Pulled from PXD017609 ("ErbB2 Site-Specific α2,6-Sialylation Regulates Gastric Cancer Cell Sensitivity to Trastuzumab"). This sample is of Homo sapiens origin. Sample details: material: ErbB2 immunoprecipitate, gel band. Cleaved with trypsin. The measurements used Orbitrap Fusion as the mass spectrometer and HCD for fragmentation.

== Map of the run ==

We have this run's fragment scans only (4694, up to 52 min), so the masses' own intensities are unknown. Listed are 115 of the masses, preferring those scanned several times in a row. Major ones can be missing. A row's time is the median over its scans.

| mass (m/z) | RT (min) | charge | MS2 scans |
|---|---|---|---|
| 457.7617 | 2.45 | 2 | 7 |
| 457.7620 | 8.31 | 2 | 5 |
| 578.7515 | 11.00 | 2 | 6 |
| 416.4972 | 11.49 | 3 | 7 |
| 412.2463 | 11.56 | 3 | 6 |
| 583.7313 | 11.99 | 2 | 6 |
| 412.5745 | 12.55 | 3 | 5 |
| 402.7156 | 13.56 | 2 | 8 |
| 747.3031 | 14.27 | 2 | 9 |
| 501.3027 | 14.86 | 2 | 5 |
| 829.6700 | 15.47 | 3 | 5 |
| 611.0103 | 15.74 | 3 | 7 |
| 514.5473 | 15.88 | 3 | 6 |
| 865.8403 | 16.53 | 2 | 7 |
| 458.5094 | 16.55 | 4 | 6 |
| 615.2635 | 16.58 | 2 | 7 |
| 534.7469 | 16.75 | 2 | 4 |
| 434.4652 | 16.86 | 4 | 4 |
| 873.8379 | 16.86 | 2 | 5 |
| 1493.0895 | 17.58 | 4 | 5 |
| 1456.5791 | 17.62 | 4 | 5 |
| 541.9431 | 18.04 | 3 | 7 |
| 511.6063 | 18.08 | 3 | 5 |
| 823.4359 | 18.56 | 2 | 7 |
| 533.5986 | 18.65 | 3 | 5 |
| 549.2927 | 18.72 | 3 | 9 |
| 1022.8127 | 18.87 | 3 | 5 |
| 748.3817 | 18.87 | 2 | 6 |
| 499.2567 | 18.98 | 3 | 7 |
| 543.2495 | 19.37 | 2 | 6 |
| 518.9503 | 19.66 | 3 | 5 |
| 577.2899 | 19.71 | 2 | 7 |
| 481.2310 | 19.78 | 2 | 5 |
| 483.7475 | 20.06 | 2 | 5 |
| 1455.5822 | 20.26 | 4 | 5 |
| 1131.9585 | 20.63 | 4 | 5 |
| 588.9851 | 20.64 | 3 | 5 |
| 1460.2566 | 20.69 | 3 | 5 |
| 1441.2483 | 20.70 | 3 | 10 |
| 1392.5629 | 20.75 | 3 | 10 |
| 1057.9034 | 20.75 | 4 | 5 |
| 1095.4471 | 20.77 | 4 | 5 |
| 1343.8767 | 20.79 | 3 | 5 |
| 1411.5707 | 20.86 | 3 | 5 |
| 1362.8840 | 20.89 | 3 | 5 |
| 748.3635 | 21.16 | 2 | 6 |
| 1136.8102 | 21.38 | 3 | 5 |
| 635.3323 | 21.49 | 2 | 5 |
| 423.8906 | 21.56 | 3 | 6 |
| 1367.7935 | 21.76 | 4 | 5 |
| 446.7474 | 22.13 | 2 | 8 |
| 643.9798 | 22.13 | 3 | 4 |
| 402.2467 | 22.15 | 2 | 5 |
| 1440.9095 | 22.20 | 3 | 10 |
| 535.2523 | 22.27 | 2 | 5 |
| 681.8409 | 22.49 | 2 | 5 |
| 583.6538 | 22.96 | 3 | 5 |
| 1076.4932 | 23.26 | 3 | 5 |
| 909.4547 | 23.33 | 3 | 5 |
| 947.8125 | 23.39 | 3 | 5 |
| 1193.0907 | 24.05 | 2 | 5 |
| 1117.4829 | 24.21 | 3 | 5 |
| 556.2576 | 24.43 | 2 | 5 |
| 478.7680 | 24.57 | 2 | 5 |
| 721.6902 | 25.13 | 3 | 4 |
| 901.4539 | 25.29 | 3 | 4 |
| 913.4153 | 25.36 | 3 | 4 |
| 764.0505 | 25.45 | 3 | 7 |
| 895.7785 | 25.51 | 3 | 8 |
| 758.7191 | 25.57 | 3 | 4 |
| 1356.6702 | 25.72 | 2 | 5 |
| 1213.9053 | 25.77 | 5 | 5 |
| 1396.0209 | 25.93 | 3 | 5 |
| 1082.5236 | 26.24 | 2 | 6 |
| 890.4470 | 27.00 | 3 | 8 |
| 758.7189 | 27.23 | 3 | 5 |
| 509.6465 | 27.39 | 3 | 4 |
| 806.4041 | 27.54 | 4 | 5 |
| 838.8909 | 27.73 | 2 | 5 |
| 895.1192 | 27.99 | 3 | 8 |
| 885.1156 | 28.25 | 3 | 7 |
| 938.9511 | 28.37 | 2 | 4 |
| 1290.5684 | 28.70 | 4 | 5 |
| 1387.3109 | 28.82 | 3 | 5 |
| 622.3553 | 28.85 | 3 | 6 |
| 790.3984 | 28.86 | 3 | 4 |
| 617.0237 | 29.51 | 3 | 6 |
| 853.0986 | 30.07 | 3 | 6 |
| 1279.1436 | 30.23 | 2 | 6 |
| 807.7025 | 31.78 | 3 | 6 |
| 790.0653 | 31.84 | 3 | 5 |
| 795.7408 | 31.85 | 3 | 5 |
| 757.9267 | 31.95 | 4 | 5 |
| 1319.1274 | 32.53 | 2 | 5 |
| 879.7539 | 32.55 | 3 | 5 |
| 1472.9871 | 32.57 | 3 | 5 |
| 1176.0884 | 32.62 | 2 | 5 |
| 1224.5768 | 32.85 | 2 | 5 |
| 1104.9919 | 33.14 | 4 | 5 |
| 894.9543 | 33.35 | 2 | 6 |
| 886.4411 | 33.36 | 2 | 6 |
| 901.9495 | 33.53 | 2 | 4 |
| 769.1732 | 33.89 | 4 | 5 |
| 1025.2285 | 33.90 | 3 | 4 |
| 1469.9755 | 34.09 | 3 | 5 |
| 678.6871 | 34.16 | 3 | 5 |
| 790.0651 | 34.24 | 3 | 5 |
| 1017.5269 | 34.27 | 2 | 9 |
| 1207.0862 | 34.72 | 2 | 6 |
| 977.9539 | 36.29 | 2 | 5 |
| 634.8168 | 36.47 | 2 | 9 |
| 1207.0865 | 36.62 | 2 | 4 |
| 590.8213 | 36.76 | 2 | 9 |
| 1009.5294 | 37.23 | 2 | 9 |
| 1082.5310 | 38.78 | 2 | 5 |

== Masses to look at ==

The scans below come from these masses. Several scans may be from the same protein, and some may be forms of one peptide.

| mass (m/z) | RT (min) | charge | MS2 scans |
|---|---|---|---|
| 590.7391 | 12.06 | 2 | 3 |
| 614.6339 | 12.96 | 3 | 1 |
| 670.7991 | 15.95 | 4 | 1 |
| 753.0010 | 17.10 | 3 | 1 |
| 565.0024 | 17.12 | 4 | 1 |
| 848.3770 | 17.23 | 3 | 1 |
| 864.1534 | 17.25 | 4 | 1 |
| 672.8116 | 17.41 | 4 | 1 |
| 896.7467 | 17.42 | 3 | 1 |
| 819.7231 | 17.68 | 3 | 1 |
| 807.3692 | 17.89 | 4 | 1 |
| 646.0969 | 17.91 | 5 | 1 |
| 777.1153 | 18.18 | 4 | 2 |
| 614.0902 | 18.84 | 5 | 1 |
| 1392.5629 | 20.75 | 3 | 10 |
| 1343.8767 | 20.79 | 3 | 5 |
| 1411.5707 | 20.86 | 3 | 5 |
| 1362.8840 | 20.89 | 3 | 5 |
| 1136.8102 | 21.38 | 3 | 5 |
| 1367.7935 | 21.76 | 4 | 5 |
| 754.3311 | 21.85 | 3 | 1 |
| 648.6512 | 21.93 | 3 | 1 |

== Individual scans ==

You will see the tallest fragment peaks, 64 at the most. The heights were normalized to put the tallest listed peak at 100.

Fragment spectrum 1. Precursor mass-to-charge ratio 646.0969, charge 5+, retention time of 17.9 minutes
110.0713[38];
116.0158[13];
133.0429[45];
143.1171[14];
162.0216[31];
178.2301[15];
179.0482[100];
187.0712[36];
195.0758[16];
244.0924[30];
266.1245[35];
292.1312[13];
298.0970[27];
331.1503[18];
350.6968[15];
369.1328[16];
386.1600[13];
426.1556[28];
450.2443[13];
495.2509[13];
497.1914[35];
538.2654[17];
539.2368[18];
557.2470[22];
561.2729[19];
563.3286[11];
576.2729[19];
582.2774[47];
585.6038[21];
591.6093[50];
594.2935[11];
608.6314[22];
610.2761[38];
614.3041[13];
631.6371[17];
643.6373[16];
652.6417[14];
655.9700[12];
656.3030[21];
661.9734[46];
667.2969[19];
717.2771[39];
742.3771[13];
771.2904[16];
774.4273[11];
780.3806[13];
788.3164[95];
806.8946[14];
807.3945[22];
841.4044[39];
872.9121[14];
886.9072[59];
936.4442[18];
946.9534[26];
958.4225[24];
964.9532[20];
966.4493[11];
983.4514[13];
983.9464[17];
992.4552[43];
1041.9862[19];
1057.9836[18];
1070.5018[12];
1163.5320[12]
Putative peptide: NPHQALLHTANRPEDEC[+57.0215]VGEGLAC[+57.0215]HQLC[+57.0215]
Confidence in the match: 0.90
From: Receptor tyrosine-protein kinase erbB-2 (ERBB2, P04626)
Fragment ions: 110.0713 -> immonium H, 133.0429 -> immonium C(cam), 179.0482 -> y1, 195.0758 -> b2-NH3, 244.0924 -> GEG internal, 292.1312 -> y2, 331.1503 -> b3-H2O, 369.1328 -> AC[+57.0215]H internal, 426.1556 -> C[+57.0215]HQ internal, 450.2443 -> HQAL internal, 497.1914 -> AC[+57.0215]HQ internal, 539.2368 -> y4-H2O, 557.2470 -> y4, 608.6314 -> b16^3, 661.9734 -> b17^3, 717.2771 -> y5, 771.2904 -> y6-NH3, 774.4273 -> b7, 788.3164 -> y6, 958.4225 -> y8, 983.4514 -> b17-H2O^2, 983.9464 -> b17-NH3^2, 992.4552 -> b17^2, 1041.9862 -> b18^2, 1070.5018 -> b19^2, 1163.5320 -> b21^2

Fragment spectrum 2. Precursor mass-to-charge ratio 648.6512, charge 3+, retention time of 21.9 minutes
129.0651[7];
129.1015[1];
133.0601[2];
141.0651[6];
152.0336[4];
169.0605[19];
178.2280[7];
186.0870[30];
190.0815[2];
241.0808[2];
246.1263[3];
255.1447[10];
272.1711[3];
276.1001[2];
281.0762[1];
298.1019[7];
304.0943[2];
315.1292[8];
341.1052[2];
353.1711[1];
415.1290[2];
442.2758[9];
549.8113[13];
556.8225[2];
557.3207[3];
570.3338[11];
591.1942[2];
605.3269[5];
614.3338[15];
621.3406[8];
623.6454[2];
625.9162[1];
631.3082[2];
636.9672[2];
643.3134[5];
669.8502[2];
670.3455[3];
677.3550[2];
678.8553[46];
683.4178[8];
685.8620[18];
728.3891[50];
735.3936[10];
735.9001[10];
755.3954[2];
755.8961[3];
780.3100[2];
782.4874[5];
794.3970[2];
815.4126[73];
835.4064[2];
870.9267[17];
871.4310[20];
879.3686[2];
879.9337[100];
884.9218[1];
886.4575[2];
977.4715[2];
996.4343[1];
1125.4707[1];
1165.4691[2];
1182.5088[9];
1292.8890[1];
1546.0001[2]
Putative peptide: GQEC[+57.0215]VE[+14.0157]EC[+57.0215]RVLQGLPR
Confidence in the match: 0.50
Also possible: GQEC[+57.0215]VEE[+14.0157]C[+57.0215]RVLQGLPR 0.35
From: Receptor tyrosine-protein kinase erbB-2 (ERBB2, P04626)
Fragment ions (best match): 169.0605 -> b2-NH3, 186.0870 -> b2, 255.1447 -> y2-NH3, 272.1711 -> y2, 298.1019 -> b3-NH3, 315.1292 -> b3, 442.2758 -> y4, 549.8113 -> y9^2, 570.3338 -> y5, 605.3269 -> y10-H2O^2, 614.3338 -> y10^2, 677.3550 -> y11-NH3^2, 683.4178 -> y6, 685.8620 -> y11^2, 735.3936 -> y12^2, 735.9001 -> y12^2+i, 782.4874 -> y7, 815.4126 -> y13^2, 870.9267 -> y14-H2O^2, 871.4310 -> y14-H2O^2+i, 879.9337 -> y14^2

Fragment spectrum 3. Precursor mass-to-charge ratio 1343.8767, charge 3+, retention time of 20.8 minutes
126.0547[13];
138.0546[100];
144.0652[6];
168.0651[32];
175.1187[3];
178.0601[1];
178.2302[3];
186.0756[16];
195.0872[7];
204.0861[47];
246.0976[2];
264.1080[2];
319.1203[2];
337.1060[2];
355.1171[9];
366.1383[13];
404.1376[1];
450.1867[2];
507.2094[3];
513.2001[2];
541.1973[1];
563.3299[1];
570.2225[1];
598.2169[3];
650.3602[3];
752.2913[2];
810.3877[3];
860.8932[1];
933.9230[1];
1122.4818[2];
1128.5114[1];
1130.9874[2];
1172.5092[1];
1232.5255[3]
Putative peptide: GHC[+57.0215]WGPGPTQC[+57.0215]VNC[+57.0215]SQFLR, glycosylated (about 1769 Da of glycan, composition uncertain)
Confidence in the match: 0.90
From: Receptor tyrosine-protein kinase erbB-2 (ERBB2, P04626)
Fragment ions: 138.0546 -> oxonium HexNAc fragment, 144.0652 -> oxonium HexNAc fragment, 168.0651 -> oxonium HexNAc-2H2O, 175.1187 -> y1, 178.0601 -> b3^2, 186.0756 -> oxonium HexNAc-H2O, 195.0872 -> b2, 204.0861 -> oxonium HexNAc, 337.1060 -> b3-H2O, 355.1171 -> b3, 366.1383 -> oxonium HexHexNAc, 404.1376 -> C[+57.0215]WG internal, 513.2001 -> a4, 541.1973 -> b4, 563.3299 -> y4, 570.2225 -> a5, 598.2169 -> b5, 650.3602 -> y5, 752.2913 -> b7, 810.3877 -> y6, 860.8932 -> y15^2, 1130.9874 -> Y0^2, 1232.5255 -> Y1^2

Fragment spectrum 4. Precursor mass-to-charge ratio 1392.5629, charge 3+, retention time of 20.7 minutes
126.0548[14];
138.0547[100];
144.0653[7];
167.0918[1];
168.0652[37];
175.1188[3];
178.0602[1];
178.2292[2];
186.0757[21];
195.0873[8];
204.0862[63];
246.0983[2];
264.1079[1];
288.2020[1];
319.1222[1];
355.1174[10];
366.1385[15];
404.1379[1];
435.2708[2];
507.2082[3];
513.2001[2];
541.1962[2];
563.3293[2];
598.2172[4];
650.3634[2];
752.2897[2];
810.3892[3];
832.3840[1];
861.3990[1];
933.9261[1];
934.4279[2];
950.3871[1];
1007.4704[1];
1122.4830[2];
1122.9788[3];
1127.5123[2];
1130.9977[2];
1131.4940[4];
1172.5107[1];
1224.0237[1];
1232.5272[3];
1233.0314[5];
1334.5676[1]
Putative peptide: GHC[+57.0215]WGPGPTQC[+57.0215]VNC[+57.0215]SQFLR, glycosylated (about 1915 Da of glycan, composition uncertain)
Confidence in the match: 0.90
From: Receptor tyrosine-protein kinase erbB-2 (ERBB2, P04626)
Fragment ions: 138.0547 -> oxonium HexNAc fragment, 144.0653 -> oxonium HexNAc fragment, 167.0918 -> a2, 168.0652 -> oxonium HexNAc-2H2O, 175.1188 -> y1, 178.0602 -> b3^2, 186.0757 -> oxonium HexNAc-H2O, 195.0873 -> b2, 204.0862 -> oxonium HexNAc, 288.2020 -> y2, 355.1174 -> b3, 366.1385 -> oxonium HexHexNAc, 404.1379 -> C[+57.0215]WG internal, 435.2708 -> y3, 513.2001 -> a4, 541.1962 -> b4, 563.3293 -> y4, 598.2172 -> b5, 650.3634 -> y5, 752.2897 -> b7, 810.3892 -> y6, 832.3840 -> y14^2, 950.3871 -> b9, 1130.9977 -> Y0^2, 1131.4940 -> Y0^2+i, 1232.5272 -> Y1^2, 1233.0314 -> Y1^2+i

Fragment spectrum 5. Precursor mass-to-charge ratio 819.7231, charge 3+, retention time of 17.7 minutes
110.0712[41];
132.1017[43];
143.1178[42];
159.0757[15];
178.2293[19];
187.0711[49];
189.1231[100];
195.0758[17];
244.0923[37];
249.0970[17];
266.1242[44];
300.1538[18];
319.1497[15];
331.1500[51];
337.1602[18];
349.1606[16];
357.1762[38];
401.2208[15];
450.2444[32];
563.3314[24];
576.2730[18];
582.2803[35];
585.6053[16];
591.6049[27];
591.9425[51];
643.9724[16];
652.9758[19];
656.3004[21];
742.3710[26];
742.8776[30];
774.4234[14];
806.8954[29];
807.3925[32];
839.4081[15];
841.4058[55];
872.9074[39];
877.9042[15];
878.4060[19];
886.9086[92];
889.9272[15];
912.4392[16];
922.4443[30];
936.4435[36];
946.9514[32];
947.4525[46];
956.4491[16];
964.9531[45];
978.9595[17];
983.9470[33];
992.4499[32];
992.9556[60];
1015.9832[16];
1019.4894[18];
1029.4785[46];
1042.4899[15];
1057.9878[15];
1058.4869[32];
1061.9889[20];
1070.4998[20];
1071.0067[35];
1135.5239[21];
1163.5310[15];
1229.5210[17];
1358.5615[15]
Compared with scan 1, the neutral mass is about 769.30 Da lighter. Shared peaks include scan 1's b7, b17^2, b19^2 and b21^2. Shifted by that mass: scan 1's y8 to 189.1231 (y2 here).
Putative peptide: NPHQALLHTANRPEDEC[+57.0215]VGEGL
Confidence in the match: 0.90
From: Receptor tyrosine-protein kinase erbB-2 (ERBB2, P04626)
Fragment ions: 110.0712 -> immonium H, 132.1017 -> y1, 189.1231 -> y2, 195.0758 -> b2-NH3, 244.0923 -> GEG internal, 300.1538 -> y3-H2O, 331.1500 -> b3-H2O, 337.1602 -> HQA internal, 349.1606 -> b3, 357.1762 -> y4-H2O, 450.2444 -> HQAL internal, 774.4234 -> b7, 839.4081 -> b15-NH3^2, 912.4392 -> b16^2, 983.9470 -> b17-NH3^2, 992.4499 -> b17^2, 992.9556 -> b17^2+i, 1061.9889 -> b19-NH3^2, 1070.4998 -> b19^2, 1071.0067 -> b19^2+i, 1163.5310 -> b21^2

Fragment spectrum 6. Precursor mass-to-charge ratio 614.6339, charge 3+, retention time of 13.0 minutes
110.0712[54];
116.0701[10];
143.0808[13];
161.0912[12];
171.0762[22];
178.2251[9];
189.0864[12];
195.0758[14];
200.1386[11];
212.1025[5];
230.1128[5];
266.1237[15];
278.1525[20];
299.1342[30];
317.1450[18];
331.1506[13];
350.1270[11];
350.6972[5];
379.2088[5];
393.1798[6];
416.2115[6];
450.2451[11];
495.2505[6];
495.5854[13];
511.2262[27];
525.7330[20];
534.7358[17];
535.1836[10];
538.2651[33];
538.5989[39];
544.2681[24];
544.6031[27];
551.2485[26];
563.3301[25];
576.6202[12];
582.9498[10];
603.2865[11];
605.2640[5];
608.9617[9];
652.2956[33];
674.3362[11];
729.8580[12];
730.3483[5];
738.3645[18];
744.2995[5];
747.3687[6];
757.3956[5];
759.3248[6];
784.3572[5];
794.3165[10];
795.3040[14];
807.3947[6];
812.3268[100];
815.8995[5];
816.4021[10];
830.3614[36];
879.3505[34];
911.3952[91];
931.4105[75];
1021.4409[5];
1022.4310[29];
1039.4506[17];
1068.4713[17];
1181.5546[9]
Putative peptide: NPHQALLHTANRPEDE
Confidence in the match: 0.90
From: Receptor tyrosine-protein kinase erbB-2 (ERBB2, P04626)
Fragment ions: 110.0712 -> immonium H, 195.0758 -> b2-NH3, 212.1025 -> b2, 331.1506 -> b3-H2O, 450.2451 -> HQAL internal, 525.7330 -> y9-H2O^2, 534.7358 -> y9^2, 544.2681 -> y14^3, 544.6031 -> y14^3+i, 576.6202 -> y15^3, 608.9617 -> precursor-NH3^3, 674.3362 -> y12-H2O^2, 738.3645 -> y13-H2O^2, 747.3687 -> y13^2, 757.3956 -> b7-NH3, 759.3248 -> y6, 815.8995 -> y14^2, 816.4021 -> y14^2+i, 830.3614 -> y7, 931.4105 -> y8, 1068.4713 -> y9, 1181.5546 -> y10

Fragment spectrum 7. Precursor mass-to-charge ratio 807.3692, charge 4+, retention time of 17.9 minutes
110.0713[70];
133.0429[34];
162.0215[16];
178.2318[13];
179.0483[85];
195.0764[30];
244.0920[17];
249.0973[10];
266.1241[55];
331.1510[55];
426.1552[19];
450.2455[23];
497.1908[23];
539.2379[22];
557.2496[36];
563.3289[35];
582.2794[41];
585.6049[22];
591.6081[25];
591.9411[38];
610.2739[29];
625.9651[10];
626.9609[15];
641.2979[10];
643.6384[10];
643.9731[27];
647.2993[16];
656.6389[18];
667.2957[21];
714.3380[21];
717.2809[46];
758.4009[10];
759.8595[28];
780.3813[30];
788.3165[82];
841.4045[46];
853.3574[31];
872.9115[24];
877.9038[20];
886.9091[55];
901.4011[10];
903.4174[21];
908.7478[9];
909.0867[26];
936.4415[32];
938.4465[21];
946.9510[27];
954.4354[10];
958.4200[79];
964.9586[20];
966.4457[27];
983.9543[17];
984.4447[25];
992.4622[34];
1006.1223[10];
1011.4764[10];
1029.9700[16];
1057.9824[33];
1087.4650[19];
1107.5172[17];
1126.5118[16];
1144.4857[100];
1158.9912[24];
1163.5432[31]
Same neutral mass as scan 1, at another charge and at about the same time. Recurring here: that scan's b17^2, b21^2, y1, y4, y5, y6 and y8.
Putative peptide: NPHQALLHTANRPEDEC[+57.0215]VGEGLAC[+57.0215]HQLC[+57.0215]
Confidence in the match: 0.90
From: Receptor tyrosine-protein kinase erbB-2 (ERBB2, P04626)
Fragment ions: 110.0713 -> immonium H, 133.0429 -> immonium C(cam), 179.0483 -> y1, 195.0764 -> b2-NH3, 244.0920 -> GEG internal, 266.1241 -> HQ internal, 331.1510 -> b3-H2O, 426.1552 -> C[+57.0215]HQ internal, 450.2455 -> HQAL internal, 497.1908 -> AC[+57.0215]HQ internal, 539.2379 -> y4-H2O, 557.2496 -> y4, 717.2809 -> y5, 788.3165 -> y6, 901.4011 -> y7, 958.4200 -> y8, 992.4622 -> b17^2, 1087.4650 -> y9, 1126.5118 -> b20-NH3^2, 1144.4857 -> y10, 1163.5432 -> b21^2

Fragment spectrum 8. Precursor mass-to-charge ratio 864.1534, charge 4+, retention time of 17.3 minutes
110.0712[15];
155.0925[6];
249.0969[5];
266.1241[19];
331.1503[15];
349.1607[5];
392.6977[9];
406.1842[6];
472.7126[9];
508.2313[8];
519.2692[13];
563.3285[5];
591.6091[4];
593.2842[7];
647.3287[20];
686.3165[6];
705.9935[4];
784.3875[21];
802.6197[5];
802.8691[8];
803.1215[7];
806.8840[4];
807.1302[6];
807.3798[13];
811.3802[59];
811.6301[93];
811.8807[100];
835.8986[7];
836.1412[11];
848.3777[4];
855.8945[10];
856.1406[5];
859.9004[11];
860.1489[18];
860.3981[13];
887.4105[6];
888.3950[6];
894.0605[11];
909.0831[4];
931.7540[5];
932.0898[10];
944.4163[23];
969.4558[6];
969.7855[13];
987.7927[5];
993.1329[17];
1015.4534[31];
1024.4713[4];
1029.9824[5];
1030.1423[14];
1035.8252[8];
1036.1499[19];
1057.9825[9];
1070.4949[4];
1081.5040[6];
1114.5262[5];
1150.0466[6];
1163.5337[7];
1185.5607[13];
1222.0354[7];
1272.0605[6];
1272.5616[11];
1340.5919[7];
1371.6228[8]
Against scan 1, the neutral mass is about 227.14 Da heavier. Shared peaks include scan 1's b19^2 and b21^2. Moved by the same mass: that scan's y1 to 406.1842 (y3 here), y2 to 519.2692 (y4 here), y4 to 784.3875 (y6 here), y5 to 944.4163 (y7 here), y6 to 1015.4534 (y8 here).
Putative peptide: NPHQALLHTANRPEDEC[+57.0215]VGEGLAC[+57.0215]HQLC[+57.0215]AR
Confidence in the match: 0.99
From: Receptor tyrosine-protein kinase erbB-2 (ERBB2, P04626)
Fragment ions: 110.0712 -> immonium H, 331.1503 -> b3-H2O, 349.1607 -> b3, 392.6977 -> y6^2, 406.1842 -> y3, 472.7126 -> y7^2, 508.2313 -> y8^2, 519.2692 -> y4, 593.2842 -> y10^2, 647.3287 -> y5, 686.3165 -> y12^2, 784.3875 -> y6, 811.3802 -> y28^4, 811.6301 -> y28^4+i, 811.8807 -> y28^4+2i, 848.3777 -> y22^3, 859.9004 -> precursor-NH3^4, 860.1489 -> precursor-NH3^4+i, 860.3981 -> precursor-NH3^4+2i, 894.0605 -> y23^3, 931.7540 -> y24^3, 932.0898 -> y24^3+i, 944.4163 -> y7, 969.4558 -> y25^3, 969.7855 -> y25^3+i, 993.1329 -> y26^3, 1015.4534 -> y8, 1035.8252 -> y27^3, 1070.4949 -> b19^2, 1081.5040 -> y28^3, 1163.5337 -> b21^2, 1185.5607 -> y10, 1272.0605 -> y22^2, 1272.5616 -> y22^2+i, 1340.5919 -> y23^2, 1371.6228 -> y12

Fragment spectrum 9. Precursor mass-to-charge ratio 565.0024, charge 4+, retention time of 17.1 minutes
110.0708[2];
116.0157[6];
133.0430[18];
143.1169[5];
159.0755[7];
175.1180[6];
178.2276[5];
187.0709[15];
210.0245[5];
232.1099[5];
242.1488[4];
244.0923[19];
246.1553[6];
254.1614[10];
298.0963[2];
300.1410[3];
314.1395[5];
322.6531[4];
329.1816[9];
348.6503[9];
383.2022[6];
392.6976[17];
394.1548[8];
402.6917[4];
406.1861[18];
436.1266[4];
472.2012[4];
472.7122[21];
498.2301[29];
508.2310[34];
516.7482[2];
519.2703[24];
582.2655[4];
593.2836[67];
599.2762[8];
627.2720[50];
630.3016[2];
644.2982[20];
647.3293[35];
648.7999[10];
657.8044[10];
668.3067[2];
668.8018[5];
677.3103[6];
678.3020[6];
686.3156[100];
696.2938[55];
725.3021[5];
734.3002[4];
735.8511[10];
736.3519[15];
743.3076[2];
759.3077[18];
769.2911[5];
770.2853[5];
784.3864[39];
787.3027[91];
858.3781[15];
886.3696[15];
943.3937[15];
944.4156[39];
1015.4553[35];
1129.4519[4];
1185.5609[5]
Compared with scan 8, this peptide measures about 1196.60 Da lighter. Recurring here: that scan's y6^2, y7, y7^2, y8, y8^2, y10, y10^2 and y12^2. Shifted by that mass, divided by the ion's charge: that scan's b19^2 to 472.2012 (b8^2 here).
Putative peptide: RPEDEC[+57.0215]VGEGLAC[+57.0215]HQLC[+57.0215]AR
Confidence in the match: 0.99
From: Receptor tyrosine-protein kinase erbB-2 (ERBB2, P04626)
Fragment ions: 110.0708 -> immonium H, 133.0430 -> immonium C(cam), 159.0755 -> GE-CO internal, 175.1180 -> y1, 187.0709 -> GE internal, 242.1488 -> QL internal, 244.0923 -> GEG internal, 246.1553 -> y2, 254.1614 -> b2, 298.0963 -> C[+57.0215]H internal, 314.1395 -> b5^2, 383.2022 -> b3, 392.6976 -> y6^2, 394.1548 -> b6^2, 406.1861 -> y3, 472.2012 -> b8^2, 472.7122 -> y7^2, 498.2301 -> b4, 508.2310 -> y8^2, 519.2703 -> y4, 593.2836 -> y10^2, 599.2762 -> a5, 627.2720 -> b5, 630.3016 -> y5-NH3, 647.3293 -> y5, 648.7999 -> y11-H2O^2, 657.8044 -> y11^2, 677.3103 -> y12-H2O^2, 686.3156 -> y12^2, 735.8511 -> y13^2, 736.3519 -> y13^2+i, 759.3077 -> a6, 769.2911 -> b6-H2O, 784.3864 -> y6, 787.3027 -> b6, 858.3781 -> a7, 886.3696 -> b7, 943.3937 -> b8, 944.4156 -> y7, 1015.4553 -> y8, 1129.4519 -> b10, 1185.5609 -> y10

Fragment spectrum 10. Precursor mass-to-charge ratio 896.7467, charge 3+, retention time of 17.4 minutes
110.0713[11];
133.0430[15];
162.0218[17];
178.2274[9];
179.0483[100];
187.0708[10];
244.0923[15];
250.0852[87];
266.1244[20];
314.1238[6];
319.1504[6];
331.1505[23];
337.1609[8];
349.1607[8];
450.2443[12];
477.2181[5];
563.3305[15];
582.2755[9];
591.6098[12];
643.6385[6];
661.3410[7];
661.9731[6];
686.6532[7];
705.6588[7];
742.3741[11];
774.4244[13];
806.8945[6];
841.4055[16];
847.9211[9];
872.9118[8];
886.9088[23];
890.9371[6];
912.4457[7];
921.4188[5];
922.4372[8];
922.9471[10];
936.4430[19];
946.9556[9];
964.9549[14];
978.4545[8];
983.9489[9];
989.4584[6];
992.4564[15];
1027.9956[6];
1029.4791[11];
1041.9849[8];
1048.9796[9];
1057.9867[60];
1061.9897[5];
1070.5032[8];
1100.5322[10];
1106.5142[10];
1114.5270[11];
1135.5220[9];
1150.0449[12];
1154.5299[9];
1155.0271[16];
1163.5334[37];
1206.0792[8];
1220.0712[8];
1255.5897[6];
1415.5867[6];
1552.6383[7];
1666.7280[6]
Against scan 5, this peptide measures about 231.07 Da heavier. Recurring here: scan 5's b3, b7, b16^2, b17^2, b19^2 and b21^2.
Putative peptide: NPHQALLHTANRPEDEC[+57.0215]VGEGLAC[+57.0215]
Confidence in the match: 0.99
From: Receptor tyrosine-protein kinase erbB-2 (ERBB2, P04626)
Fragment ions: 110.0713 -> immonium H, 133.0430 -> immonium C(cam), 179.0483 -> y1, 187.0708 -> GE internal, 244.0923 -> GEG internal, 250.0852 -> y2, 266.1244 -> HQ internal, 331.1505 -> b3-H2O, 337.1609 -> HQA internal, 349.1607 -> b3, 450.2443 -> HQAL internal, 477.2181 -> b4, 661.3410 -> b6, 774.4244 -> b7, 847.9211 -> b15^2, 912.4457 -> b16^2, 983.9489 -> b17-NH3^2, 992.4564 -> b17^2, 1041.9849 -> b18^2, 1061.9897 -> b19-NH3^2, 1070.5032 -> b19^2, 1106.5142 -> y20^2, 1154.5299 -> b21-H2O^2, 1155.0271 -> b21-NH3^2, 1163.5334 -> b21^2, 1220.0712 -> b22^2, 1255.5897 -> b23^2

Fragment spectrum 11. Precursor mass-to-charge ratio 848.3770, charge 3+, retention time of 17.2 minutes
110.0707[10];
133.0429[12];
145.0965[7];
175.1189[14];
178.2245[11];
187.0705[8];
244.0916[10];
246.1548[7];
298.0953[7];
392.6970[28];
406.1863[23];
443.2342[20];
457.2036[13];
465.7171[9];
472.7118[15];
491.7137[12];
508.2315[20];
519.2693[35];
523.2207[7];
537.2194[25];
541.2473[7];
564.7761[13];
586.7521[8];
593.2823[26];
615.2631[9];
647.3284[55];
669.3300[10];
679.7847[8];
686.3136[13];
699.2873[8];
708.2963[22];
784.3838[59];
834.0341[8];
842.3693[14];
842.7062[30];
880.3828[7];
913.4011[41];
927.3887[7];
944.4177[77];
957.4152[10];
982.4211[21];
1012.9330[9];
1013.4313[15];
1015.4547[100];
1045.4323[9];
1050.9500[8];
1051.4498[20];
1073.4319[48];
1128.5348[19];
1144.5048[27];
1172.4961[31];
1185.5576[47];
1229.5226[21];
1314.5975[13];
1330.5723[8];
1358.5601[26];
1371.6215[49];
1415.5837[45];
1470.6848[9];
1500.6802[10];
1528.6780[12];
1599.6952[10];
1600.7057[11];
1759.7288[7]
Compared with scan 9, the neutral mass is about 286.13 Da heavier. Shared peaks include that scan's y6^2, y7, y7^2, y8, y8^2, y10, y10^2 and y12^2. Shifted by that mass, divided by the ion's charge: that scan's b3 to 669.3300 (b6 here), b5 to 913.4011 (b8 here), b5^2 to 457.2036 (b8^2 here), b6 to 1073.4319 (b9 here), b6^2 to 537.2194 (b9^2 here).
Putative peptide: TANRPEDEC[+57.0215]VGEGLAC[+57.0215]HQLC[+57.0215]AR
Confidence in the match: 0.99
From: Receptor tyrosine-protein kinase erbB-2 (ERBB2, P04626)
Fragment ions: 110.0707 -> immonium H, 133.0429 -> immonium C(cam), 145.0965 -> a2, 175.1189 -> y1, 187.0705 -> GE internal, 244.0916 -> GEG internal, 246.1548 -> y2, 298.0953 -> C[+57.0215]H internal, 392.6970 -> y6^2, 406.1863 -> y3, 443.2342 -> b4, 457.2036 -> b8^2, 472.7118 -> y7^2, 508.2315 -> y8^2, 519.2693 -> y4, 537.2194 -> b9^2, 564.7761 -> y9^2, 586.7521 -> b10^2, 593.2823 -> y10^2, 615.2631 -> b11^2, 647.3284 -> y5, 669.3300 -> b6, 679.7847 -> b12^2, 686.3136 -> y12^2, 699.2873 -> b13-H2O^2, 708.2963 -> b13^2, 784.3838 -> y6, 842.3693 -> precursor-H2O^3, 842.7062 -> precursor-NH3^3, 913.4011 -> b8, 927.3887 -> y7-NH3, 944.4177 -> y7, 1012.9330 -> b18^2, 1013.4313 -> b18^2+i, 1015.4547 -> y8, 1045.4323 -> a9, 1050.9500 -> y18^2, 1073.4319 -> b9, 1128.5348 -> y9, 1144.5048 -> a10, 1172.4961 -> b10, 1185.5576 -> y10, 1229.5226 -> b11, 1314.5975 -> y11, 1330.5723 -> a12, 1358.5601 -> b12, 1371.6215 -> y12, 1415.5837 -> b13, 1470.6848 -> y13, 1500.6802 -> a14, 1528.6780 -> b14, 1599.6952 -> b15, 1600.7057 -> b15+i, 1759.7288 -> b16

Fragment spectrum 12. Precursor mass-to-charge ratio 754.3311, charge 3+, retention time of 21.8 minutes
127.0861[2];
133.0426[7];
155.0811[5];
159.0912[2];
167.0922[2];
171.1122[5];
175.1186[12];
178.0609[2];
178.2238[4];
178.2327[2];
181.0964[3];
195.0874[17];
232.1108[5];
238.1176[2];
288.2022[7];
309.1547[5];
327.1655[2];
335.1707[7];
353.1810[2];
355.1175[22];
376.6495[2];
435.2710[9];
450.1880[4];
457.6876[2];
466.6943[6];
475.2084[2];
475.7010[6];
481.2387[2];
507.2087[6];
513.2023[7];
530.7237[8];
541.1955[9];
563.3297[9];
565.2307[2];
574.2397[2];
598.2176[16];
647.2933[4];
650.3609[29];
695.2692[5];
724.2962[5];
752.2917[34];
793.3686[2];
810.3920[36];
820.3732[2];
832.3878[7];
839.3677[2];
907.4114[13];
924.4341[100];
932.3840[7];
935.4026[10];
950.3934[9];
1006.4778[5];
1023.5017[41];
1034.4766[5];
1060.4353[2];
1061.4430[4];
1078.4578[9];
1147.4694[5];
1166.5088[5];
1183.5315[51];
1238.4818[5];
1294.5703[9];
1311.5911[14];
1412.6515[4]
Putative peptide: GHC[+57.0215]WGPGPTQC[+57.0215]VNC[+57.0215]SQFLR
Confidence in the match: 0.99
From: Receptor tyrosine-protein kinase erbB-2 (ERBB2, P04626)
Fragment ions: 127.0861 -> GP-CO internal, 133.0426 -> immonium C(cam), 155.0811 -> GP internal, 159.0912 -> immonium W, 167.0922 -> a2, 175.1186 -> y1, 178.0609 -> b3^2, 195.0874 -> b2, 288.2022 -> y2, 309.1547 -> GPGP internal, 327.1655 -> PTQ internal, 353.1810 -> PGPT internal, 355.1175 -> b3, 376.6495 -> b7^2, 435.2710 -> y3, 466.6943 -> b9-H2O^2, 475.7010 -> b9^2, 481.2387 -> PGPTQ internal, 513.2023 -> a4, 530.7237 -> b10-H2O^2, 541.1955 -> b4, 563.3297 -> y4, 598.2176 -> b5, 647.2933 -> y10-H2O^2, 650.3609 -> y5, 695.2692 -> b6, 724.2962 -> a7, 752.2917 -> b7, 793.3686 -> y6-NH3, 810.3920 -> y6, 832.3878 -> y14^2, 907.4114 -> y7-NH3, 924.4341 -> y7, 932.3840 -> b9-H2O, 950.3934 -> b9, 1006.4778 -> y8-NH3, 1023.5017 -> y8, 1060.4353 -> b10-H2O, 1078.4578 -> b10, 1166.5088 -> y9-NH3, 1183.5315 -> y9, 1238.4818 -> b11, 1294.5703 -> y10-NH3, 1311.5911 -> y10

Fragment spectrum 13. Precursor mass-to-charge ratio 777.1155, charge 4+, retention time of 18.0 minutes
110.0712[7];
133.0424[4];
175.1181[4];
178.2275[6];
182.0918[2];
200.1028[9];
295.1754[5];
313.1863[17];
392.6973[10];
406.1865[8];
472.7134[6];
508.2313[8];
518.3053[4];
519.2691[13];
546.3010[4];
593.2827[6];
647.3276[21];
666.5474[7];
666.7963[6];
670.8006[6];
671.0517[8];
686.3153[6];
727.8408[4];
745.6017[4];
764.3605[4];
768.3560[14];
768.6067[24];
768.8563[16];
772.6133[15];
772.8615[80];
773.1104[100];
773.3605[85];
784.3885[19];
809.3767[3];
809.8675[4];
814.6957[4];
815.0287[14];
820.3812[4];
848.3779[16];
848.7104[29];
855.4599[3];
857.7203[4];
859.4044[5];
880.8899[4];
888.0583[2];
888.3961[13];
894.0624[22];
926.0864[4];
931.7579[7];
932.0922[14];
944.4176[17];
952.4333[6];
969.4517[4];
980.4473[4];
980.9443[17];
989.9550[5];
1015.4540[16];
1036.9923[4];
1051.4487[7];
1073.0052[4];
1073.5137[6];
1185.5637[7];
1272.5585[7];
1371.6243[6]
Compared with scan 8, this peptide measures about 348.15 Da lighter. Shared peaks include scan 8's y10, y10^2, y12, y12^2, y22^3, y23^3, y24^3 and y25^3.
Putative peptide: QALLHTANRPEDEC[+57.0215]VGEGLAC[+57.0215]HQLC[+57.0215]AR
Confidence in the match: 0.99
From: Receptor tyrosine-protein kinase erbB-2 (ERBB2, P04626)
Fragment ions: 110.0712 -> immonium H, 133.0424 -> immonium C(cam), 175.1181 -> y1, 182.0918 -> b2-H2O, 200.1028 -> b2, 295.1754 -> b3-H2O, 313.1863 -> b3, 392.6973 -> y6^2, 406.1865 -> y3, 472.7134 -> y7^2, 508.2313 -> y8^2, 519.2691 -> y4, 546.3010 -> b5-NH3, 593.2827 -> y10^2, 647.3276 -> y5, 686.3153 -> y12^2, 772.6133 -> precursor-H2O^4, 772.8615 -> precursor-NH3^4, 773.1104 -> precursor-NH3^4+i, 773.3605 -> precursor-NH3^4+2i, 784.3885 -> y6, 809.3767 -> b14-H2O^2, 809.8675 -> b14-NH3^2, 814.6957 -> y21^3, 820.3812 -> b22^3, 848.3779 -> y22^3, 848.7104 -> y22^3+i, 859.4044 -> b15-NH3^2, 894.0624 -> y23^3, 931.7579 -> y24^3, 932.0922 -> y24^3+i, 944.4176 -> y7, 952.4333 -> b17-NH3^2, 969.4517 -> y25^3, 980.4473 -> b18-H2O^2, 980.9443 -> b18-NH3^2, 1015.4540 -> y8, 1036.9923 -> b19-H2O^2, 1073.0052 -> b20-NH3^2, 1073.5137 -> b20-NH3^2+i, 1185.5637 -> y10, 1371.6243 -> y12

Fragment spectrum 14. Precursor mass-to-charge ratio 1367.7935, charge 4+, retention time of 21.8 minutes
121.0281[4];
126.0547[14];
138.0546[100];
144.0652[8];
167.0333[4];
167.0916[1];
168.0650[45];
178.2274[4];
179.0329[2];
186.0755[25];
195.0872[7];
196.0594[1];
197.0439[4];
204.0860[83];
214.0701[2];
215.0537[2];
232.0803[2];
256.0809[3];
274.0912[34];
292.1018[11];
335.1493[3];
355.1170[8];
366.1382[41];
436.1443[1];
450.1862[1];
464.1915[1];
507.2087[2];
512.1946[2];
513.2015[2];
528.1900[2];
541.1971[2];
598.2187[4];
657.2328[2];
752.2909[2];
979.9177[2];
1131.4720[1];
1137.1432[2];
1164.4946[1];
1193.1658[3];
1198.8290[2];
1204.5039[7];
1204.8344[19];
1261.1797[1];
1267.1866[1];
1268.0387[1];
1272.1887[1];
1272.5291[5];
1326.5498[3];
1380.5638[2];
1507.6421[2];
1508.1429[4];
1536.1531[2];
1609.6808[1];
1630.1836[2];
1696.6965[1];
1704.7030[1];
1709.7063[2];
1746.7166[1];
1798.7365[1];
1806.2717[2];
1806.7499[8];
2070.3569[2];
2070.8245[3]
Putative peptide: GHC[+57.0215]WGPGPTQC[+57.0215]VN[+2059.7349]C[+57.0215]SQFLRGQEC[+57.0215]VEEC[+57.0215]R
Confidence in the match: 0.90
From: Receptor tyrosine-protein kinase erbB-2 (ERBB2, P04626)
Fragment ions: 138.0546 -> oxonium HexNAc fragment, 144.0652 -> oxonium HexNAc fragment, 167.0916 -> a2, 168.0650 -> oxonium HexNAc-2H2O, 186.0755 -> oxonium HexNAc-H2O, 195.0872 -> b2, 204.0860 -> oxonium HexNAc, 274.0912 -> oxonium NeuAc-H2O, 292.1018 -> oxonium NeuAc, 335.1493 -> y2, 355.1170 -> b3, 366.1382 -> oxonium HexHexNAc, 464.1915 -> y3, 512.1946 -> oxonium HexHexNAcFuc, 513.2015 -> a4, 528.1900 -> oxonium Hex2HexNAc, 541.1971 -> b4, 598.2187 -> b5, 657.2328 -> oxonium HexHexNAcNeuAc, 752.2909 -> b7, 1204.5039 -> Y1^3, 1204.8344 -> Y1^3+i, 1272.1887 -> Y2^3, 1272.5291 -> Y2^3+i, 1704.7030 -> Y0^2

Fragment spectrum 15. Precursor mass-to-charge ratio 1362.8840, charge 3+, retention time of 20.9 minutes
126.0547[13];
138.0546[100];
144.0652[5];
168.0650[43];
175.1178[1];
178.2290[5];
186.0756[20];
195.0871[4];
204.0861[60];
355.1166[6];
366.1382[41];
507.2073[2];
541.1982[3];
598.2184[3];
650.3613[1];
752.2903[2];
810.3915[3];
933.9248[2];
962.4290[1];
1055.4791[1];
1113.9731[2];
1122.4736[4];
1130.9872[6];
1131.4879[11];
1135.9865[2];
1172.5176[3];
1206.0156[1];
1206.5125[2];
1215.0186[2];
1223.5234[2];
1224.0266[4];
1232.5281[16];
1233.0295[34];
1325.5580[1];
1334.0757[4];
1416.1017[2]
Putative peptide: GHC[+57.0215]WGPGPTQC[+57.0215]VN[+1825.6610]C[+57.0215]SQFLR
Confidence in the match: 0.90
From: Receptor tyrosine-protein kinase erbB-2 (ERBB2, P04626)
Fragment ions: 138.0546 -> oxonium HexNAc fragment, 144.0652 -> oxonium HexNAc fragment, 168.0650 -> oxonium HexNAc-2H2O, 175.1178 -> y1, 186.0756 -> oxonium HexNAc-H2O, 195.0871 -> b2, 204.0861 -> oxonium HexNAc, 355.1166 -> b3, 366.1382 -> oxonium HexHexNAc, 541.1982 -> b4, 598.2184 -> b5, 650.3613 -> y5, 752.2903 -> b7, 810.3915 -> y6, 1130.9872 -> Y0^2, 1131.4879 -> Y0^2+i, 1232.5281 -> Y1^2, 1233.0295 -> Y1^2+i, 1334.0757 -> Y2^2

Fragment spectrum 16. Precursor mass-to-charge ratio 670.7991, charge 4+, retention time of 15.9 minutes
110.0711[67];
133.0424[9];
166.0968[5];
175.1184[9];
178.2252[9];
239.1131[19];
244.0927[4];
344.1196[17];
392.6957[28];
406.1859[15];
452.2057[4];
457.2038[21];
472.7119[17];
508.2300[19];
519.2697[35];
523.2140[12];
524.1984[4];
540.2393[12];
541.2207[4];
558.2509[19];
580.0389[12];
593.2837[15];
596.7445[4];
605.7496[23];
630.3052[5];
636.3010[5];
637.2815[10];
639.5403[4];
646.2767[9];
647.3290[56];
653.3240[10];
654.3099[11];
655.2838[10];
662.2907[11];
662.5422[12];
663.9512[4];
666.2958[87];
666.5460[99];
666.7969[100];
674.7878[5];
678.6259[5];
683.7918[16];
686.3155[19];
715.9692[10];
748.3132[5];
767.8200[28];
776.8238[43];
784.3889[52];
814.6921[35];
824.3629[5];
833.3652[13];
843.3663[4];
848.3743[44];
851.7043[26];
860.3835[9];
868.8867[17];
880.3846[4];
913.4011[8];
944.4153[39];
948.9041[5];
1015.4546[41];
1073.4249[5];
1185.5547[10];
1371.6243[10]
Compared with scan 11, the neutral mass is about 137.06 Da heavier. Recurring here: scan 11's y7, y7^2, y8, y8^2, y10, y10^2, y12 and y12^2. Shifted by that mass, divided by the ion's charge: that scan's b9^2 to 605.7496 (b10^2 here), b10^2 to 655.2838 (b11^2 here), b11^2 to 683.7918 (b12^2 here), b12^2 to 748.3132 (b13^2 here), b13^2 to 776.8238 (b14^2 here).
Putative peptide: HTANRPEDEC[+57.0215]VGEGLAC[+57.0215]HQLC[+57.0215]AR
Confidence in the match: 0.99
From: Receptor tyrosine-protein kinase erbB-2 (ERBB2, P04626)
Fragment ions: 110.0711 -> immonium H, 133.0424 -> immonium C(cam), 175.1184 -> y1, 239.1131 -> b2, 244.0927 -> GEG internal, 392.6957 -> y6^2, 406.1859 -> y3, 452.2057 -> b8-H2O^2, 472.7119 -> y7^2, 508.2300 -> y8^2, 519.2697 -> y4, 593.2837 -> y10^2, 596.7445 -> b10-H2O^2, 605.7496 -> b10^2, 630.3052 -> y5-NH3, 646.2767 -> b11-H2O^2, 647.3290 -> y5, 655.2838 -> b11^2, 666.2958 -> precursor-H2O^4, 666.5460 -> precursor-NH3^4, 666.7969 -> precursor-NH3^4+i, 674.7878 -> b12-H2O^2, 678.6259 -> b18^3, 683.7918 -> b12^2, 686.3155 -> y12^2, 748.3132 -> b13^2, 767.8200 -> b14-H2O^2, 776.8238 -> b14^2, 784.3889 -> y6, 814.6921 -> y21^3, 824.3629 -> b15-H2O^2, 833.3652 -> b15^2, 848.3743 -> y22^3, 868.8867 -> b16^2, 880.3846 -> y15^2, 944.4153 -> y7, 948.9041 -> b17^2, 1015.4546 -> y8, 1185.5547 -> y10, 1371.6243 -> y12

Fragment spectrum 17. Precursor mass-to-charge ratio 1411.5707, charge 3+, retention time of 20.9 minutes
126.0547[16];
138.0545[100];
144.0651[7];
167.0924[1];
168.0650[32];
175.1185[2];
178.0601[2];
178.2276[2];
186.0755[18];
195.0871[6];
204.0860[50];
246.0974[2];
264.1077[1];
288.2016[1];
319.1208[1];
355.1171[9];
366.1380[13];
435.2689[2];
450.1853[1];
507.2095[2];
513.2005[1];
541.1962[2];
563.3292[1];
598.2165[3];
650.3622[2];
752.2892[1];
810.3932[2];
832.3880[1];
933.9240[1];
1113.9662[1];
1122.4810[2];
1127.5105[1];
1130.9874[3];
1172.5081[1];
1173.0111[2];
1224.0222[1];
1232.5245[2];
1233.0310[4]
Putative peptide: GHC[+57.0215]WGPGPTQC[+57.0215]VNC[+57.0215]SQFLR carrying about 1972 Da of N-glycan of unsettled composition
Confidence in the match: 0.90
From: Receptor tyrosine-protein kinase erbB-2 (ERBB2, P04626)
Fragment ions: 138.0545 -> oxonium HexNAc fragment, 144.0651 -> oxonium HexNAc fragment, 167.0924 -> a2, 168.0650 -> oxonium HexNAc-2H2O, 175.1185 -> y1, 178.0601 -> b3^2, 186.0755 -> oxonium HexNAc-H2O, 195.0871 -> b2, 204.0860 -> oxonium HexNAc, 288.2016 -> y2, 355.1171 -> b3, 366.1380 -> oxonium HexHexNAc, 435.2689 -> y3, 513.2005 -> a4, 541.1962 -> b4, 563.3292 -> y4, 598.2165 -> b5, 650.3622 -> y5, 752.2892 -> b7, 810.3932 -> y6, 832.3880 -> y14^2, 1130.9874 -> Y0^2, 1232.5245 -> Y1^2, 1233.0310 -> Y1^2+i

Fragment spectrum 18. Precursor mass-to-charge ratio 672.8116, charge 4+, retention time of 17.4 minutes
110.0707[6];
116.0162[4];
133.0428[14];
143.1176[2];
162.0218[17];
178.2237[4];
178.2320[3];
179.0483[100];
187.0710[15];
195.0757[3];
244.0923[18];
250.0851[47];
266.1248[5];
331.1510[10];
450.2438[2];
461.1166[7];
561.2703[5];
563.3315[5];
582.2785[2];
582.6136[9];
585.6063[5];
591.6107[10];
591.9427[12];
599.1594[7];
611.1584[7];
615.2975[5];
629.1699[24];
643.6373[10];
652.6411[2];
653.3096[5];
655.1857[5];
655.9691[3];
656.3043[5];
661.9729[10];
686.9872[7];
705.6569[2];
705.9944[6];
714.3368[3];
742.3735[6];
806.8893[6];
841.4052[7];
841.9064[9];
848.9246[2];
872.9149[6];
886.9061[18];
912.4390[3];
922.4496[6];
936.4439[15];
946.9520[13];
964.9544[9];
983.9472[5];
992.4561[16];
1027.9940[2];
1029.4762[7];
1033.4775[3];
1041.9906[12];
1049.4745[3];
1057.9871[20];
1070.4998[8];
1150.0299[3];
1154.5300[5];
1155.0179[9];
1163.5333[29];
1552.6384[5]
Same neutral mass as scan 10, in a different charge state and at about the same time. The peaks in common include scan 10's b16^2, b17^2, b18^2, b19^2, b21^2, y1 and y2.
Putative peptide: NPHQALLHTANRPEDEC[+57.0215]VGEGLAC[+57.0215]
Confidence in the match: 0.90
From: Receptor tyrosine-protein kinase erbB-2 (ERBB2, P04626)
Fragment ions: 110.0707 -> immonium H, 133.0428 -> immonium C(cam), 179.0483 -> y1, 187.0710 -> GE internal, 195.0757 -> b2-NH3, 244.0923 -> GEG internal, 250.0851 -> y2, 266.1248 -> HQ internal, 331.1510 -> b3-H2O, 450.2438 -> HQAL internal, 661.9729 -> b17^3, 912.4390 -> b16^2, 983.9472 -> b17-NH3^2, 992.4561 -> b17^2, 1033.4775 -> b18-NH3^2, 1041.9906 -> b18^2, 1070.4998 -> b19^2, 1154.5300 -> b21-H2O^2, 1155.0179 -> b21-NH3^2, 1163.5333 -> b21^2

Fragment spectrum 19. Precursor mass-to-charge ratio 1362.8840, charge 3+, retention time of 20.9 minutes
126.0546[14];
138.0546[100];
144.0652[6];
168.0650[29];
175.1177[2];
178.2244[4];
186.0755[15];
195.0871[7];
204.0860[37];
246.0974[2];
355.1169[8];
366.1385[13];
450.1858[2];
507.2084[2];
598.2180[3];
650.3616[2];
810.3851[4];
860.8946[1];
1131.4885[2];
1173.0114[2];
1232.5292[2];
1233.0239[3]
Putative peptide: none found

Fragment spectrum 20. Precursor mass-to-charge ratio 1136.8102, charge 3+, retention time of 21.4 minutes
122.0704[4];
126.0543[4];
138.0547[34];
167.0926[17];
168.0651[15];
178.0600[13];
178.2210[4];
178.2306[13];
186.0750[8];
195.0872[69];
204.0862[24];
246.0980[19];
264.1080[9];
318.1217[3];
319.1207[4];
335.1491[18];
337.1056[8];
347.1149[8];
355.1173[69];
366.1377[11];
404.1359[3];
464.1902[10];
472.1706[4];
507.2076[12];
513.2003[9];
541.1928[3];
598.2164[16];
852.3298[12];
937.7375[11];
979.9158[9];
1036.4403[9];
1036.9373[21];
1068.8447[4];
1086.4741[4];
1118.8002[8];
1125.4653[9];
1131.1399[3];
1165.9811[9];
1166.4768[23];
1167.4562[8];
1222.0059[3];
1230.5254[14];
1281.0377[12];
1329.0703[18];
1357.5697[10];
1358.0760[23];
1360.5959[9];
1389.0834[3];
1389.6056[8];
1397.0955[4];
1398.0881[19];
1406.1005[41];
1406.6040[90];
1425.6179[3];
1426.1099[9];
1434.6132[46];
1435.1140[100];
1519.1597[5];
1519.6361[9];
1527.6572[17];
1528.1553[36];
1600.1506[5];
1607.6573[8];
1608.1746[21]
Relative to scan 12, this peptide measures about 1147.44 Da heavier. Shared peaks include that scan's b2, b3, b3^2, b4 and b5. Moved by the same mass, divided by the ion's charge: scan 12's y14^2 to 1406.1005 (y23^2 here).
Putative peptide: GHC[+57.0215]WGPGPTQC[+57.0215]VNC[+57.0215]SQFLRGQEC[+57.0215]VEEC[+57.0215]R
Confidence in the match: 0.90
From: Receptor tyrosine-protein kinase erbB-2 (ERBB2, P04626)
Fragment ions: 167.0926 -> a2, 178.0600 -> b3^2, 195.0872 -> b2, 318.1217 -> y2-NH3, 319.1207 -> C[+57.0215]W-CO internal, 335.1491 -> y2, 337.1056 -> b3-H2O, 347.1149 -> C[+57.0215]W internal, 355.1173 -> b3, 404.1359 -> C[+57.0215]WG internal, 464.1902 -> y3, 513.2003 -> a4, 541.1928 -> b4, 598.2164 -> b5, 852.3298 -> y6, 1036.4403 -> y16^2, 1036.9373 -> y16^2+i, 1131.1399 -> precursor-NH3^3, 1165.9811 -> y18^2, 1166.4768 -> y9, 1329.0703 -> y21^2, 1357.5697 -> y22^2, 1358.0760 -> y22^2+i, 1397.0955 -> y23-H2O^2, 1406.1005 -> y23^2, 1406.6040 -> y23^2+i, 1425.6179 -> y24-H2O^2, 1426.1099 -> y24-NH3^2, 1434.6132 -> y24^2, 1435.1140 -> y24^2+i, 1519.1597 -> y25-NH3^2, 1527.6572 -> y25^2, 1528.1553 -> y25^2+i, 1607.6573 -> y26^2

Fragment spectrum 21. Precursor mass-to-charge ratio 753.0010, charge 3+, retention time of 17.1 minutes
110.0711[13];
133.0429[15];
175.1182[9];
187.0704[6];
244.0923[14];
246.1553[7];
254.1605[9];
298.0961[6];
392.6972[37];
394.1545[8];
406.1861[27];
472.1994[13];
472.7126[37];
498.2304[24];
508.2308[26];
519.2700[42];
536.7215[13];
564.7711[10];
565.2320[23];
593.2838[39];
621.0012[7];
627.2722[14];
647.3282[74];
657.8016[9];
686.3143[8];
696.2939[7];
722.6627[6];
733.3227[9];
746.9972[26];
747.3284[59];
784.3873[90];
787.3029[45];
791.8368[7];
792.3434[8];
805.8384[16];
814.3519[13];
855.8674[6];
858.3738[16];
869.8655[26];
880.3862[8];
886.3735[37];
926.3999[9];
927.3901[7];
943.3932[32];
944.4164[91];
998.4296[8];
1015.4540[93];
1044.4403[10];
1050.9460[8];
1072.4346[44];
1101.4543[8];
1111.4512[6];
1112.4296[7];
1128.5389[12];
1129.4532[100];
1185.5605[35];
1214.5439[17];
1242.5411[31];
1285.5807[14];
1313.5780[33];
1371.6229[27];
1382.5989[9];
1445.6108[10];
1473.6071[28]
The same neutral mass as scan 9, at another charge and at about the same time. The peaks in common include scan 9's y7, y7^2, y8, y8^2, y10, y10^2, y11^2 and y12^2.
Putative peptide: RPEDEC[+57.0215]VGEGLAC[+57.0215]HQLC[+57.0215]AR
Confidence in the match: 0.99
From: Receptor tyrosine-protein kinase erbB-2 (ERBB2, P04626)
Fragment ions: 110.0711 -> immonium H, 133.0429 -> immonium C(cam), 175.1182 -> y1, 187.0704 -> GE internal, 244.0923 -> GEG internal, 246.1553 -> y2, 254.1605 -> b2, 298.0961 -> C[+57.0215]H internal, 392.6972 -> y6^2, 394.1545 -> b6^2, 406.1861 -> y3, 472.1994 -> b8^2, 472.7126 -> y7^2, 498.2304 -> b4, 508.2308 -> y8^2, 519.2700 -> y4, 536.7215 -> b9^2, 564.7711 -> y9^2, 565.2320 -> b10^2, 593.2838 -> y10^2, 627.2722 -> b5, 647.3282 -> y5, 657.8016 -> y11^2, 686.3143 -> y12^2, 746.9972 -> precursor-H2O^3, 747.3284 -> precursor-NH3^3, 784.3873 -> y6, 787.3029 -> b6, 805.8384 -> b14^2, 858.3738 -> a7, 869.8655 -> b15^2, 880.3862 -> y15^2, 886.3735 -> b7, 926.3999 -> b16^2, 927.3901 -> y7-NH3, 943.3932 -> b8, 944.4164 -> y7, 998.4296 -> y8-NH3, 1015.4540 -> y8, 1044.4403 -> a9, 1050.9460 -> y18^2, 1072.4346 -> b9, 1101.4543 -> a10, 1111.4512 -> b10-H2O, 1112.4296 -> b10-NH3, 1128.5389 -> y9, 1129.4532 -> b10, 1185.5605 -> y10, 1214.5439 -> a11, 1242.5411 -> b11, 1285.5807 -> a12, 1313.5780 -> b12, 1371.6229 -> y12, 1445.6108 -> a13, 1473.6071 -> b13

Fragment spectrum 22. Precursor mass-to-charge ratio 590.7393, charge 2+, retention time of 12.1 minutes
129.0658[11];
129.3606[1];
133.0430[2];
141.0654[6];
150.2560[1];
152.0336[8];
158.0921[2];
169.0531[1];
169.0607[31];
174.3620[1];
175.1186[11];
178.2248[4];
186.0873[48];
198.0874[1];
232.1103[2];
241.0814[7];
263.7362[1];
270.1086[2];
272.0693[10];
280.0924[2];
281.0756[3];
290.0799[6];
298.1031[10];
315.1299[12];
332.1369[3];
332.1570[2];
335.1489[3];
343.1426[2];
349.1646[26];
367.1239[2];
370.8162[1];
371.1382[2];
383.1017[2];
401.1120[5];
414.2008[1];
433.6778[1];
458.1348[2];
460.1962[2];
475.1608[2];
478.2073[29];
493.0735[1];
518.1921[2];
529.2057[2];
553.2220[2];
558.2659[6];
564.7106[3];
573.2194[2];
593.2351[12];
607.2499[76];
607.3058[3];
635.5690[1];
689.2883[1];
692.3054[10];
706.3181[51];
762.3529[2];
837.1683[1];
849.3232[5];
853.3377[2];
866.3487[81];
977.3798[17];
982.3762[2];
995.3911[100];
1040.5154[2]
Putative peptide: GQEC[+57.0215]VEEC[+71.0371]R
Confidence in the match: 0.90
From: Receptor tyrosine-protein kinase erbB-2 (ERBB2, P04626)
Fragment ions: 133.0430 -> immonium C(cam), 158.0921 -> a2, 169.0607 -> b2-NH3, 175.1186 -> y1, 186.0873 -> b2, 272.0693 -> EC[+57.0215]-H2O internal, 290.0799 -> EC[+57.0215] internal, 298.1031 -> b3-NH3, 315.1299 -> b3, 332.1369 -> y2-NH3, 349.1646 -> y2, 433.6778 -> y6^2, 458.1348 -> b4-NH3, 460.1962 -> y3-H2O, 475.1608 -> b4, 478.2073 -> y3, 518.1921 -> EC[+57.0215]VE internal, 553.2220 -> y8-H2O^2, 607.2499 -> y4, 689.2883 -> y5-NH3, 706.3181 -> y5, 849.3232 -> y6-NH3, 866.3487 -> y6, 977.3798 -> y7-H2O, 995.3911 -> y7

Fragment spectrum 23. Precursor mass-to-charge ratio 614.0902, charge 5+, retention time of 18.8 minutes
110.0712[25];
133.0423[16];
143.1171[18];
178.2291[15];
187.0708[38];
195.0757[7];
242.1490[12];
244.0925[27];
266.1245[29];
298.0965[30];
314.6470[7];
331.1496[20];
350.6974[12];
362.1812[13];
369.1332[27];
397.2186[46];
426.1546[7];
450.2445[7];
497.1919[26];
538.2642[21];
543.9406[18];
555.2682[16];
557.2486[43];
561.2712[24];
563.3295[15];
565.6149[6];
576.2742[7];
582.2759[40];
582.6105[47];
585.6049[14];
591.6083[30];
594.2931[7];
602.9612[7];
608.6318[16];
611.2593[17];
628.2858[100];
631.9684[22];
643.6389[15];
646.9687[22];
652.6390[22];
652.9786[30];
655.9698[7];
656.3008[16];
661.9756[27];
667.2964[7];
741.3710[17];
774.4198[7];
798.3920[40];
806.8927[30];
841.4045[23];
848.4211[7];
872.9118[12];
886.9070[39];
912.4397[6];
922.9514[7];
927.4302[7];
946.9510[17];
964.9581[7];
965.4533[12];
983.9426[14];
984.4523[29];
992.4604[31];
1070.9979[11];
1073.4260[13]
Relative to scan 7, this peptide measures about 160.03 Da lighter. Shared peaks include that scan's b17^2. Shifted by that mass: scan 7's y4 to 397.2186 (y3 here), y5 to 557.2486 (y4 here), y6 to 628.2858 (y5 here), y7 to 741.3710 (y6 here), y8 to 798.3920 (y7 here).
Putative peptide: NPHQALLHTANRPEDEC[+57.0215]VGEGLAC[+57.0215]HQL
Confidence in the match: 0.90
From: Receptor tyrosine-protein kinase erbB-2 (ERBB2, P04626)
Fragment ions: 110.0712 -> immonium H, 133.0423 -> immonium C(cam), 195.0757 -> b2-NH3, 242.1490 -> y2-H2O, 244.0925 -> GEG internal, 314.6470 -> y5^2, 331.1496 -> b3-H2O, 369.1332 -> AC[+57.0215]H internal, 397.2186 -> y3, 426.1546 -> C[+57.0215]HQ internal, 450.2445 -> HQAL internal, 497.1919 -> AC[+57.0215]HQ internal, 557.2486 -> y4, 565.6149 -> b15^3, 608.6318 -> b16^3, 611.2593 -> y5-NH3, 628.2858 -> y5, 661.9756 -> b17^3, 741.3710 -> y6, 774.4198 -> b7, 798.3920 -> y7, 912.4397 -> b16^2, 927.4302 -> y8, 983.9426 -> b17-NH3^2, 984.4523 -> y9, 992.4604 -> b17^2

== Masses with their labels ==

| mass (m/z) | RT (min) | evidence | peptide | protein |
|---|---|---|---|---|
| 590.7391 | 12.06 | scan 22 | GQEC[+57.0215]VEEC[+71.0371]R | ERBB2 |
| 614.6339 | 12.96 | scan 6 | NPHQALLHTANRPEDE | ERBB2 |
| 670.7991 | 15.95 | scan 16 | HTANRPEDEC[+57.0215]VGEGLAC[+57.0215]HQLC[+57.0215]AR | ERBB2 |
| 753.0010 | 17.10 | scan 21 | RPEDEC[+57.0215]VGEGLAC[+57.0215]HQLC[+57.0215]AR | ERBB2 |
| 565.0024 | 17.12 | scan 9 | RPEDEC[+57.0215]VGEGLAC[+57.0215]HQLC[+57.0215]AR | ERBB2 |
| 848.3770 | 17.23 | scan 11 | TANRPEDEC[+57.0215]VGEGLAC[+57.0215]HQLC[+57.0215]AR | ERBB2 |
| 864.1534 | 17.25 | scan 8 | NPHQALLHTANRPEDEC[+57.0215]VGEGLAC[+57.0215]HQLC[+57.0215]AR | ERBB2 |
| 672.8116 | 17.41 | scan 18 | NPHQALLHTANRPEDEC[+57.0215]VGEGLAC[+57.0215] | ERBB2 |
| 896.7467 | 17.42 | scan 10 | NPHQALLHTANRPEDEC[+57.0215]VGEGLAC[+57.0215] | ERBB2 |
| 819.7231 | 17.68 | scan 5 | NPHQALLHTANRPEDEC[+57.0215]VGEGL | ERBB2 |
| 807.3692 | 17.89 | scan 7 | NPHQALLHTANRPEDEC[+57.0215]VGEGLAC[+57.0215]HQLC[+57.0215] | ERBB2 |
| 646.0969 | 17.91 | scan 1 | NPHQALLHTANRPEDEC[+57.0215]VGEGLAC[+57.0215]HQLC[+57.0215] | ERBB2 |
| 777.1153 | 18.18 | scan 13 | QALLHTANRPEDEC[+57.0215]VGEGLAC[+57.0215]HQLC[+57.0215]AR | ERBB2 |
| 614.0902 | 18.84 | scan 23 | NPHQALLHTANRPEDEC[+57.0215]VGEGLAC[+57.0215]HQL | ERBB2 |
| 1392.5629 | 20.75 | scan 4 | GHC[+57.0215]WGPGPTQC[+57.0215]VNC[+57.0215]SQFLR plus an N-glycan near 1915 Da; its composition is open | ERBB2 |
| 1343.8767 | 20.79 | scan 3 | GHC[+57.0215]WGPGPTQC[+57.0215]VNC[+57.0215]SQFLR plus an N-glycan near 1769 Da; its composition is open | ERBB2 |
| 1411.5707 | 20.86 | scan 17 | GHC[+57.0215]WGPGPTQC[+57.0215]VNC[+57.0215]SQFLR carrying about 1972 Da of N-glycan of unsettled composition | ERBB2 |
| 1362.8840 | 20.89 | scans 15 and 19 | GHC[+57.0215]WGPGPTQC[+57.0215]VN[+1825.6610]C[+57.0215]SQFLR | ERBB2 |
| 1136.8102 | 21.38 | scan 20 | GHC[+57.0215]WGPGPTQC[+57.0215]VNC[+57.0215]SQFLRGQEC[+57.0215]VEEC[+57.0215]R | ERBB2 |
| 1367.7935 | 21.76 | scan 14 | GHC[+57.0215]WGPGPTQC[+57.0215]VN[+2059.7349]C[+57.0215]SQFLRGQEC[+57.0215]VEEC[+57.0215]R | ERBB2 |
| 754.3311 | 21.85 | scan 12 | GHC[+57.0215]WGPGPTQC[+57.0215]VNC[+57.0215]SQFLR | ERBB2 |
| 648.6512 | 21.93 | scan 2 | GQEC[+57.0215]VE[+14.0157]EC[+57.0215]RVLQGLPR (site uncertain) | ERBB2 |

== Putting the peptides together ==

- Scans 1, 2, 3, 4, 5, 6, 7, 8, 9, 10, 11, 12, 13, 14, 15, 16, 17, 18, 20, 21, 22 and 23: 14 peptides of Receptor tyrosine-protein kinase erbB-2 (ERBB2, P04626). These scans cover residues 488-552 of its 1255 residues.